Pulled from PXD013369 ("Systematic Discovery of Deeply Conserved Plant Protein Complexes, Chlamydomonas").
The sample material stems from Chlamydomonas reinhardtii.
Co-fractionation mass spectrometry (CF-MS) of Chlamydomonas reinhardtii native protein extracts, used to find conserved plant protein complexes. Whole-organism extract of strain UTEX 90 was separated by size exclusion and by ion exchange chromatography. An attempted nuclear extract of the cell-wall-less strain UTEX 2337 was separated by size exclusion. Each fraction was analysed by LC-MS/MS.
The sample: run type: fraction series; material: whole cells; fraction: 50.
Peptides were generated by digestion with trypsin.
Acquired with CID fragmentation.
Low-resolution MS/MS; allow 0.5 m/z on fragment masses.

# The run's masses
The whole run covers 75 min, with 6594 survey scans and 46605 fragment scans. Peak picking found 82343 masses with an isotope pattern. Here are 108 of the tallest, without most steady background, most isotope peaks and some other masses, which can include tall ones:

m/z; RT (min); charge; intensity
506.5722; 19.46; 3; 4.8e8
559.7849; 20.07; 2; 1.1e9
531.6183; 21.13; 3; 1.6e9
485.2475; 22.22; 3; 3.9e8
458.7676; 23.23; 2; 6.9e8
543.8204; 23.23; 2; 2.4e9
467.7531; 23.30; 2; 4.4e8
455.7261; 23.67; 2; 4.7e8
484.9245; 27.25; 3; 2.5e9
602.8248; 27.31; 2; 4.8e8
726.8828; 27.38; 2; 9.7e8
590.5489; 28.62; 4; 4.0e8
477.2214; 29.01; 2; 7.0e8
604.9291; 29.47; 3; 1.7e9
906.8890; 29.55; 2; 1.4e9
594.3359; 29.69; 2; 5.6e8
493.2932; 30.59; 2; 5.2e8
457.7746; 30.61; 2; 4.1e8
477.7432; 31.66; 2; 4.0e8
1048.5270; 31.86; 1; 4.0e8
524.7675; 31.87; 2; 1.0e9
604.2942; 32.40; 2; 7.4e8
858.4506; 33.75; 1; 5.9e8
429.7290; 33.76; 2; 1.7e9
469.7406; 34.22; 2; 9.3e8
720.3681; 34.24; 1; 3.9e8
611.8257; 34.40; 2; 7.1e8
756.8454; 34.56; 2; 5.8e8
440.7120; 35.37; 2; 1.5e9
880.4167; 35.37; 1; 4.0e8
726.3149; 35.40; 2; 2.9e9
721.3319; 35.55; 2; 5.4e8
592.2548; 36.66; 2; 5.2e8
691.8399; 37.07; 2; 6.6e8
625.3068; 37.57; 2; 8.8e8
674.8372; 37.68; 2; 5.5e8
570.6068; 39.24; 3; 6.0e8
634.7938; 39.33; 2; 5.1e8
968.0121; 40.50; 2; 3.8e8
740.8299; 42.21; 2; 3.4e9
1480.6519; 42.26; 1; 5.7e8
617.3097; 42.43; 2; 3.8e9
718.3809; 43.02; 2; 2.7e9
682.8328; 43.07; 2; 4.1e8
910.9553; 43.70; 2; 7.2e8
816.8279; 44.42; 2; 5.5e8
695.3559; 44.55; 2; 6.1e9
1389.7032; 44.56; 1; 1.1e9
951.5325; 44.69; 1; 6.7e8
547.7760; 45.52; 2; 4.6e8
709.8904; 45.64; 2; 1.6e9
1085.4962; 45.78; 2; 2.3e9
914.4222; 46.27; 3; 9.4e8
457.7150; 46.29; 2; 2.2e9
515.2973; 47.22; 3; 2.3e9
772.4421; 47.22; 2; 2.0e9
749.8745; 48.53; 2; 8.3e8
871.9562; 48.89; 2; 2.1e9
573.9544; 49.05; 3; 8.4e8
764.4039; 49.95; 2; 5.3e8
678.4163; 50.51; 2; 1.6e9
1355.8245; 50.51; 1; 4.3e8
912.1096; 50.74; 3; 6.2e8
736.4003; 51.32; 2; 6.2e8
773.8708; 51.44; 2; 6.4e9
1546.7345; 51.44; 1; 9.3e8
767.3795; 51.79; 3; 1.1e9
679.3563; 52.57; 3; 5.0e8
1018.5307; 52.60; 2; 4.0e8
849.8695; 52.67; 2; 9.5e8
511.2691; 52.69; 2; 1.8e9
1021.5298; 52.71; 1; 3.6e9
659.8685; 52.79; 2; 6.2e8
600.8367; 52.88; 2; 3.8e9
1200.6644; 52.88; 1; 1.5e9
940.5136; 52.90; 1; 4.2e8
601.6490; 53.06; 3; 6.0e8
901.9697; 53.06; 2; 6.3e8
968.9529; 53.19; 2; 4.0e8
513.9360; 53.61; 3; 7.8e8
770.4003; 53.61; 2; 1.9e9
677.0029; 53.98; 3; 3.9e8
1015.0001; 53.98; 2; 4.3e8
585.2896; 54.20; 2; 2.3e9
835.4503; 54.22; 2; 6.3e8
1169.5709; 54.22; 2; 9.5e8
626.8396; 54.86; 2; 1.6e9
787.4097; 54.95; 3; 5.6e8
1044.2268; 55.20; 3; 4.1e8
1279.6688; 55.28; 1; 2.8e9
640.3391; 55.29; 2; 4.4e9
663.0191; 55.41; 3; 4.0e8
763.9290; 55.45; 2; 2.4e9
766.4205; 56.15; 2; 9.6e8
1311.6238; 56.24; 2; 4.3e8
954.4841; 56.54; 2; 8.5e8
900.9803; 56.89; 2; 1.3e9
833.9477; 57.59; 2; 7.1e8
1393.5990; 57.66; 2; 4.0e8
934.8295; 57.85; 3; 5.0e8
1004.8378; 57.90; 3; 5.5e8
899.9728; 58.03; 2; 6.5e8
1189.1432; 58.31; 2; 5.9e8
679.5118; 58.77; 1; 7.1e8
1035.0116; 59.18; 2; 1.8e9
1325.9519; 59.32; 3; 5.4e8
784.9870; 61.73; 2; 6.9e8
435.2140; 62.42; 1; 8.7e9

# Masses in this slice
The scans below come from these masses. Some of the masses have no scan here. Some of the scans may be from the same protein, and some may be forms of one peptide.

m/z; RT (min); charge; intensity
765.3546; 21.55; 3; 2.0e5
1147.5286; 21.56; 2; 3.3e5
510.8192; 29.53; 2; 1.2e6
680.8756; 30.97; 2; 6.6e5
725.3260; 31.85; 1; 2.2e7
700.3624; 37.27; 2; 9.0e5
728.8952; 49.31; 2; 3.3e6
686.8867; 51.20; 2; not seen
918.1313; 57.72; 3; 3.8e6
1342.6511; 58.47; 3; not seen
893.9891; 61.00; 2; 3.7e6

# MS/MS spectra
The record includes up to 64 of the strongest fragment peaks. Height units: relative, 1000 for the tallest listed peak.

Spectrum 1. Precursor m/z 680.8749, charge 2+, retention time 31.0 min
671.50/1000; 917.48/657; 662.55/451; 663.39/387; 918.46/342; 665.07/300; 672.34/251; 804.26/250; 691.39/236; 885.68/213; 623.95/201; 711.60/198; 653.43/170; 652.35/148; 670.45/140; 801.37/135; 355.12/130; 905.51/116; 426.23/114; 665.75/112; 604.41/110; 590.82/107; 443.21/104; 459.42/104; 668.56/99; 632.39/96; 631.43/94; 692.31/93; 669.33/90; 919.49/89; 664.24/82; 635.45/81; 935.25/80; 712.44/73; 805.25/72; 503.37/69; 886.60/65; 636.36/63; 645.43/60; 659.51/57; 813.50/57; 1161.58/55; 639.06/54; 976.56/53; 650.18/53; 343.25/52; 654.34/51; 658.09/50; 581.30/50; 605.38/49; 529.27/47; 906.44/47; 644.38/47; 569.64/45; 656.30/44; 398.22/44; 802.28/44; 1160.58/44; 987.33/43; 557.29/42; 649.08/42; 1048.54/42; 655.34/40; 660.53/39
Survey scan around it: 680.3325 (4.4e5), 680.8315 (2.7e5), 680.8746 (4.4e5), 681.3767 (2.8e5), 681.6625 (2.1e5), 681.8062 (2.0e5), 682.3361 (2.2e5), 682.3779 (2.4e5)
Matches:
- LAAEATLSTTQVR (prob. 99%)
From: PPM-type phosphatase domain-containing protein (CHLRE_01g009700v5, A0A2K3E5C0)
Peak identities: y4 (503.37) | y5 (604.41) | y6 (691.39) | y7 (804.26) | y8 (905.51) | y9 (976.56) | b6 (557.29) | b7 (670.45) | b7-H2O (652.35) | a6 (529.27) | precursor-H2O 2+ (671.50) | y5 iso1 (605.38) | y6 iso1 (692.31) | y7 iso1 (805.25) | y8 iso1 (906.44)

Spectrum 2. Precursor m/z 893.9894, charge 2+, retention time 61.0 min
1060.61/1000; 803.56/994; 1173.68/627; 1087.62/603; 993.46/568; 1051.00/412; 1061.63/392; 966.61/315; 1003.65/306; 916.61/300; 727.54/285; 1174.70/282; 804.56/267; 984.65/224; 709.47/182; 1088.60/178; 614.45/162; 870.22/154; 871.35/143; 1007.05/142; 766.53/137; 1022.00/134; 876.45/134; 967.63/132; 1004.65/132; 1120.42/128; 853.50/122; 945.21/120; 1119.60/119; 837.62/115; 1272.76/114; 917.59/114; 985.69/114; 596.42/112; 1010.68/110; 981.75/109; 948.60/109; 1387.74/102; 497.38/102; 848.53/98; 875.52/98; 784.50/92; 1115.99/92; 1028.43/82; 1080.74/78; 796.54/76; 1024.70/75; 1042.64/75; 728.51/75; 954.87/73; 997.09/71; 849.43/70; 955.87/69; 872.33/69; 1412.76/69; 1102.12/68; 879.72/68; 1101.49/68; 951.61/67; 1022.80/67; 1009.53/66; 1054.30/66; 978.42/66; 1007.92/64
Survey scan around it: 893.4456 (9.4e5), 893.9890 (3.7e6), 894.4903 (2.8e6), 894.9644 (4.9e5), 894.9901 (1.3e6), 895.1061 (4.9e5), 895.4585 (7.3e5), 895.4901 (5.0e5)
Matches:
- TGGLADVLGSLPFALAER (prob. 90%)
From: Starch synthase catalytic domain-containing protein (CHLRE_04g215150v5, A0A2K3DTR9)
Peak identities: y7 (803.56) | y8 (916.61) | y9 (1003.65) | y10 (1060.61) | y11 (1173.68) | y12 (1272.76) | y13 (1387.74) | b7 (614.45) | b8 (727.54) | b9 (784.50) | b11 (984.65) | b15 (1412.76) | y10-H2O (1042.64) | b6-H2O (497.38) | b7-H2O (596.42) | b8-H2O (709.47) | b9-H2O (766.53) | b10-H2O (853.50) | b11-H2O (966.61) | b8 iso1 (728.51) | y7 iso1 (804.56) | y8 iso1 (917.59) | b11-H2O iso1 (967.63) | b11 iso1 (985.69) | y9 iso1 (1004.65) | y10 iso1 (1061.63) | y11 iso1 (1174.70)

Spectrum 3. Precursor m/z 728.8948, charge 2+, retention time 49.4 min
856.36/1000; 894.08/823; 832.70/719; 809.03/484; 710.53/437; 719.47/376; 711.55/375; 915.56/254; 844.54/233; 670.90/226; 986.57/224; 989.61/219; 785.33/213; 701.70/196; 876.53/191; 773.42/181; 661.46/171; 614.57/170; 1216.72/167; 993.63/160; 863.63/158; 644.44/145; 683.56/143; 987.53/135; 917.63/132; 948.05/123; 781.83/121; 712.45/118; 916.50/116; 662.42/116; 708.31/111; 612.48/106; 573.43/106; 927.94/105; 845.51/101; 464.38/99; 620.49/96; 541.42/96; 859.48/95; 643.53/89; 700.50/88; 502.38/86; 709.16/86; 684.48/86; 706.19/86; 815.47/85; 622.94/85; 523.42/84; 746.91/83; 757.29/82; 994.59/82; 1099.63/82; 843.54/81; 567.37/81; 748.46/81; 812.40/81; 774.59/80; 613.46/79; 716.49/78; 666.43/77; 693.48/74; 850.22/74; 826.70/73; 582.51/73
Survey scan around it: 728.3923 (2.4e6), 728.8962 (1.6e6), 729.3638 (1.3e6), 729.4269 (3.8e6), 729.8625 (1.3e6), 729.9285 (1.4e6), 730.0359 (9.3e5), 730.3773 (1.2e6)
Matches:
- SPTALAAAEAAAAAAAK at M+1 (prob. 99%)
From: Starch synthase catalytic domain-containing protein (CHLRE_04g215150v5, A0A2K3DTR9)
Peak identities: y6 (502.38) | y7 (573.43) | y8 (644.44) | y9 (773.42) | y10 (844.54) | y11 (915.56) | y12 (986.57) | y13 (1099.63) | b6 (541.42) | b7 (612.48) | b8 (683.56) | b9 (812.40) | b6-H2O (523.42) | b8-NH3 (666.43) | precursor-H2O 2+ (719.47) | y9 iso1 (774.59) | y10 iso1 (845.51) | y11 iso1 (916.50) | y12 iso1 (987.53)

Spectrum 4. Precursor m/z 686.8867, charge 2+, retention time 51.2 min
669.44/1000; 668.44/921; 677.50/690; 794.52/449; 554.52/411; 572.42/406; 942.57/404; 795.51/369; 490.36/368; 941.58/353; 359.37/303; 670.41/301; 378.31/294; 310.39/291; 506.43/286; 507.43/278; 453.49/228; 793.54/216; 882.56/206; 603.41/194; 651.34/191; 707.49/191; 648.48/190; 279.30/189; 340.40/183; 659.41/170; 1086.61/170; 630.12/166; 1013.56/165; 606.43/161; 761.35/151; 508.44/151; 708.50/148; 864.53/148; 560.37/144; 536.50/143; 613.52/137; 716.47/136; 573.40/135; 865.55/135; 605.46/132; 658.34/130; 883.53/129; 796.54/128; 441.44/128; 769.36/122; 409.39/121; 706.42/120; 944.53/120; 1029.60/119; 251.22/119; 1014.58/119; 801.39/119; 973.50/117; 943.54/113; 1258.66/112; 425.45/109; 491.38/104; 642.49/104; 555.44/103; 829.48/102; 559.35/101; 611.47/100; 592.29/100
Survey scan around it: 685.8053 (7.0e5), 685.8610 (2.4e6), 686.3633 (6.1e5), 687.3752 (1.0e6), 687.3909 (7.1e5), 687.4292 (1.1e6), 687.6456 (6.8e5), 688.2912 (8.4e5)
Matches:
- LTAAADILLMPSR at M+1 (prob. 98%)
From: Starch synthase catalytic domain-containing protein (CHLRE_04g215150v5, A0A2K3DTR9)
Peak identities: y3 (359.37) | y4 (490.36) | y5 (603.41) | y6 (716.47) | y7 (829.48) | y8 (944.53) | y10 (1086.61) | y12 (1258.66) | y12 2+ (630.12) | b8 (769.36) | b9 (882.56) | b10 (1013.56) | b9-H2O (864.53) | precursor-H2O 2+ (677.50) | y4 iso1 (491.38) | b9 iso1 (883.53) | b10 iso1 (1014.58)

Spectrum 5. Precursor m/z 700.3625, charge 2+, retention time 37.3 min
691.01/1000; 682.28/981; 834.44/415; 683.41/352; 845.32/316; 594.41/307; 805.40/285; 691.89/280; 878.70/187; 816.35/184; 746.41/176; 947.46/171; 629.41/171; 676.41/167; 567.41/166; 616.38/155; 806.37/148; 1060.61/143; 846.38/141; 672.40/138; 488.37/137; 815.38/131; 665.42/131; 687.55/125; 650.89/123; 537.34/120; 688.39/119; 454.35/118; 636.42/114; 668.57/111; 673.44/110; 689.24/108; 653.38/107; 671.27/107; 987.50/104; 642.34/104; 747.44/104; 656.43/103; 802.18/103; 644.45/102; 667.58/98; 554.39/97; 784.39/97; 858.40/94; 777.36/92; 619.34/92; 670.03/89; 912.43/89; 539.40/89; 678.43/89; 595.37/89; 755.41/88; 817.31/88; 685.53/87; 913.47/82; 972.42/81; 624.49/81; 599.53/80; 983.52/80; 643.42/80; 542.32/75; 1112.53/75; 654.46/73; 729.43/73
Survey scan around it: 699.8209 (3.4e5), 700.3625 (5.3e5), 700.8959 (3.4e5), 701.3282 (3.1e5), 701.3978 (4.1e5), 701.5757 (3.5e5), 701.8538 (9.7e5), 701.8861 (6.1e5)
Matches:
- AAQAAEELQAEIR (prob. 99%)
From: PPM-type phosphatase domain-containing protein (CHLRE_01g009700v5, A0A2K3E5C0)
Peak identities: y4 (488.37) | y5 (616.38) | y6 (729.43) | y7 (858.40) | y8 (987.50) | b6 (542.32) | b7 (671.27) | b8 (784.39) | b9 (912.43) | b10 (983.52) | b7-H2O (653.38) | precursor-H2O 2+ (691.01)

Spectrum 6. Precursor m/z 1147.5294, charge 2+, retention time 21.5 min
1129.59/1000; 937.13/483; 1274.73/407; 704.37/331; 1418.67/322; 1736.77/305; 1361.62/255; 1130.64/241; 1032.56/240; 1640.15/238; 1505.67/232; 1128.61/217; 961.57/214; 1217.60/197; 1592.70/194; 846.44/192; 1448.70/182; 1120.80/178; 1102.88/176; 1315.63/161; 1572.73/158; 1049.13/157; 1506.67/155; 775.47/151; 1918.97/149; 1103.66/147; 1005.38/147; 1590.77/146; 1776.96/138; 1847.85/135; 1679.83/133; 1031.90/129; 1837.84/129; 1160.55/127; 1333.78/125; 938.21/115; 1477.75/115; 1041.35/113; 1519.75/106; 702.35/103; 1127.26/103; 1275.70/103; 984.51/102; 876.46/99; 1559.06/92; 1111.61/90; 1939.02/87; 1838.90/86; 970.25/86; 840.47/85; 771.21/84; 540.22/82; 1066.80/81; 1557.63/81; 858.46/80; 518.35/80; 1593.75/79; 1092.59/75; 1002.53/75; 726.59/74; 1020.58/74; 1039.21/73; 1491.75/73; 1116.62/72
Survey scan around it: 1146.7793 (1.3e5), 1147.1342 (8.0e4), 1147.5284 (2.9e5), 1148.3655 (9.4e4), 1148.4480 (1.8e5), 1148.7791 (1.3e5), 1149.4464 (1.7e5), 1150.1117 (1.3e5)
Matches:
- AAAAATTGSSSGSGGGAADAAGEAATGAK (prob. 99%)
From: Glycerophosphodiester phosphodiesterase (CHLRE_04g219350v5, A0A2K3DU43)
Peak identities: y6 (518.35) | y8 (704.37) | y9 (775.47) | y10 (846.44) | y11 (961.57) | y12 (1032.56) | y14 (1160.55) | y15 (1217.60) | y16 (1274.73) | y17 (1361.62) | y18 (1418.67) | y19 (1505.67) | y20 (1592.70) | y21 (1679.83) | y21 2+ (840.47) | y22 (1736.77) | y23 (1837.84) | y24 (1939.02) | y24 2+ (970.25) | y25 2+ (1005.38) | b9 (702.35) | b11 (876.46) | b13 (1020.58) | b19 (1448.70) | b20 (1519.75) | b21 (1590.77) | b24 (1847.85) | b25 (1918.97) | b7-H2O (540.22) | b11-H2O (858.46) | b13-H2O (1002.53) | b15-H2O (1116.62) | b18-H2O (1315.63) | b21-H2O (1572.73) | a20 (1491.75) | y16 iso1 (1275.70) | y19 iso1 (1506.67) | y20 iso1 (1593.75) | y23 iso1 (1838.90)

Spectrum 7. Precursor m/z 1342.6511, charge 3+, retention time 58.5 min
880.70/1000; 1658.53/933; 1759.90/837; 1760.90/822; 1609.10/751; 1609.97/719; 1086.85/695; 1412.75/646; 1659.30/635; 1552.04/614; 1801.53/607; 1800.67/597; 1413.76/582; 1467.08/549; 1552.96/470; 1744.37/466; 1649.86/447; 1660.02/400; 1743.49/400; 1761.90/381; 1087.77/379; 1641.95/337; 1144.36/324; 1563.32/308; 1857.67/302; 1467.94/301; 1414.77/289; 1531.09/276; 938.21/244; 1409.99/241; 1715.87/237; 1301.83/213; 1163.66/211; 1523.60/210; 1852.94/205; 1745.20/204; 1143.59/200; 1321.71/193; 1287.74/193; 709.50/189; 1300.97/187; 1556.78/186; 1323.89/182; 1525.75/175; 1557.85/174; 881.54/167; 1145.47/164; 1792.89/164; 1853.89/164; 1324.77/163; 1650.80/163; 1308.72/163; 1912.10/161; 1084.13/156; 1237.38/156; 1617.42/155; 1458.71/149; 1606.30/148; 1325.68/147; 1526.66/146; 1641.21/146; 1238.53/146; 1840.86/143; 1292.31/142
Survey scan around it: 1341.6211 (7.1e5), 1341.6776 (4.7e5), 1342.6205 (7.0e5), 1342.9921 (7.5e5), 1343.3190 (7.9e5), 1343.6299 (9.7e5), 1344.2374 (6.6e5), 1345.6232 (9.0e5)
Matches:
- DPVLNGIVNGIDTDEWN[+0.9840]PSIDPHLPATYDATNFVEGK at M+1 (prob. 55%)
- DPVLNGIVNGIDTDEWNPSIDPHLPATYDATN[+0.9840]FVEGK at M+1 (prob. 20%)
- DPVLNGIVNGIDTDEWNPSIDPHLPATYDATNFVEGK at M+2 (prob. 15%)
The extra dalton could be deamidation or an isotope peak.
From: Starch synthase catalytic domain-containing protein (CHLRE_04g215150v5, A0A2K3DTR9)
Peak identities (first sequence): y10 (1143.59) | y13 (1412.75) | y14 (1525.75) | y16 (1759.90) | y16 2+ (880.70) | y17 2+ (938.21) | y20 2+ (1086.85) | y21 2+ (1144.36) | y22 2+ (1237.38) | y23 2+ (1301.83) | y25 2+ (1409.99) | y26 2+ (1467.08) | y28 2+ (1552.04) | y29 2+ (1609.10) | y33 2+ (1800.67) | y34 2+ (1857.67) | b7 (709.50) | b13 (1308.72) | b28 2+ or y27 2+ (1523.60) | y13 iso1 (1413.76) | y14 iso1 (1526.66) | y16 iso1 (1760.90)

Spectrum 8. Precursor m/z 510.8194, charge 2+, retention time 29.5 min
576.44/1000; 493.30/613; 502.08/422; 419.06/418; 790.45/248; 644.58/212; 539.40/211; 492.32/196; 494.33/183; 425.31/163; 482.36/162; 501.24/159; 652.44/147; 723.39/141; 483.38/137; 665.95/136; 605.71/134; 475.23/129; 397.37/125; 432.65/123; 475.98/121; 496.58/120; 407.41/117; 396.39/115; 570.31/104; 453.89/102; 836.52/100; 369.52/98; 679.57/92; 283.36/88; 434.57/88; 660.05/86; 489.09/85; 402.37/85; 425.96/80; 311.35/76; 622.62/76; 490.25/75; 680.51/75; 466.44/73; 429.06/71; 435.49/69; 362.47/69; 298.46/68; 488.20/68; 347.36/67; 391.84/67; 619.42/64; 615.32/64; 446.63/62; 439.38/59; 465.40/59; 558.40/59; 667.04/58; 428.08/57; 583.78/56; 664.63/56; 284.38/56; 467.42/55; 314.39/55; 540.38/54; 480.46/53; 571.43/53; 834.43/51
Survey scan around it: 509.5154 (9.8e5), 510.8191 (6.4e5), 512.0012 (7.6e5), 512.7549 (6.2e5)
Matches:
- AILAIHNLR (prob. 99%)
From: Starch synthase catalytic domain-containing protein (CHLRE_04g215150v5, A0A2K3DTR9)
Peak identities: y3 (402.37) | y4 (539.40) | y5 (652.44) | y6 (723.39) | y7 (836.52) | y7 2+ (419.06) | b5 (482.36) | b6 (619.42) | precursor-H2O 2+ (502.08) | y4 iso1 (540.38)

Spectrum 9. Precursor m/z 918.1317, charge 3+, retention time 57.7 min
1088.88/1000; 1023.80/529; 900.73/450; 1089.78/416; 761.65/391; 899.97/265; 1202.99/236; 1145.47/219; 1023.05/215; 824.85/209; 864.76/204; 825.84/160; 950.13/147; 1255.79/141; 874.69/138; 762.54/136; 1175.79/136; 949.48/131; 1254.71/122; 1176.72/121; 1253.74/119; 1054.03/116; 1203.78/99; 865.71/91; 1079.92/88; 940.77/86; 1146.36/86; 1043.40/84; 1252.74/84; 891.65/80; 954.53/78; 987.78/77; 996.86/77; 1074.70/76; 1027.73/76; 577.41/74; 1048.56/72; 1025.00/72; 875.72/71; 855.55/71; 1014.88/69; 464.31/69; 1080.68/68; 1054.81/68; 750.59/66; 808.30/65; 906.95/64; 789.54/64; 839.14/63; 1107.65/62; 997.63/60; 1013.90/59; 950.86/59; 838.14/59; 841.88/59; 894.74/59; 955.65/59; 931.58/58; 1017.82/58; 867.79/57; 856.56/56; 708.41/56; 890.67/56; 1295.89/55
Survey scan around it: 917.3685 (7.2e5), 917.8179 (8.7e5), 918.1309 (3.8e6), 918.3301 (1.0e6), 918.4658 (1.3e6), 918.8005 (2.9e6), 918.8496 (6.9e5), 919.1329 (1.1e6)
Matches:
- YGQDIMFVANDWHTSLIPVYLAAK (prob. 99%)
From: Starch synthase catalytic domain-containing protein (CHLRE_04g215150v5, A0A2K3DTR9)
Peak identities: y7 (761.65) | y8 (874.69) | y9 (987.78) | y10 (1074.70) | y11 (1175.79) | y15 2+ (864.76) | y16 2+ (899.97) | y17 2+ (949.48) | y18 2+ (1023.05) | y19 2+ (1088.88) | y20 2+ (1145.47) | y21 2+ (1202.99) | b4 (464.31) | b5 (577.41) | b6 (708.41) | b7 (855.55) | b8 (954.53) | b11 (1254.71) | b13 2+ (789.54) | b17 2+ (996.86) | y19-H2O 2+ (1079.92) | y7 iso1 (762.54) | y8 iso1 (875.72) | b8 iso1 (955.65) | y11 iso1 (1176.72)

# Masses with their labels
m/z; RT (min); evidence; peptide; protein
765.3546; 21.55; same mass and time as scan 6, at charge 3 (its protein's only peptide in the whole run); AAAAATTGSSSGSGGGAADAAGEAATGAK; Glycerophosphodiester phosphodiesterase (A0A2K3DU43) (rests on one peptide)
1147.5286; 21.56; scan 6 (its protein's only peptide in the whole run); AAAAATTGSSSGSGGGAADAAGEAATGAK; Glycerophosphodiester phosphodiesterase (A0A2K3DU43) (rests on one peptide)
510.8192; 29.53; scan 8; AILAIHNLR; Starch synthase catalytic domain-containing protein (A0A2K3DTR9)
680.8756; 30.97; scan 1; LAAEATLSTTQVR; PPM-type phosphatase domain-containing protein (A0A2K3E5C0)
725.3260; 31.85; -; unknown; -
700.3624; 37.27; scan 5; AAQAAEELQAEIR; PPM-type phosphatase domain-containing protein (A0A2K3E5C0)
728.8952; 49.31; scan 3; SPTALAAAEAAAAAAAK at M+1; Starch synthase catalytic domain-containing protein (A0A2K3DTR9)
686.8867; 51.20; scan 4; LTAAADILLMPSR at M+1; Starch synthase catalytic domain-containing protein (A0A2K3DTR9)
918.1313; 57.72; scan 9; YGQDIMFVANDWHTSLIPVYLAAK; Starch synthase catalytic domain-containing protein (A0A2K3DTR9)
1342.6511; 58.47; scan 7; DPVLNGIVNGIDTDEWN[+0.9840]PSIDPHLPATYDATNFVEGK at M+1 (uncertain); Starch synthase catalytic domain-containing protein (A0A2K3DTR9)
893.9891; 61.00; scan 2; TGGLADVLGSLPFALAER; Starch synthase catalytic domain-containing protein (A0A2K3DTR9)

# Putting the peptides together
- Scans 1 and 5: 2 peptides of PPM-type phosphatase domain-containing protein (CHLRE_01g009700v5, A0A2K3E5C0). These scans cover residues 177-189 and 849-861 of its 2151 residues.
- Scans 2, 3, 4, 7, 8 and 9: 6 peptides of Starch synthase catalytic domain-containing protein (CHLRE_04g215150v5, A0A2K3DTR9). These scans cover residues 104-121, 168-184, 214-237, 249-257, 341-377 and 480-492 of its 599 residues.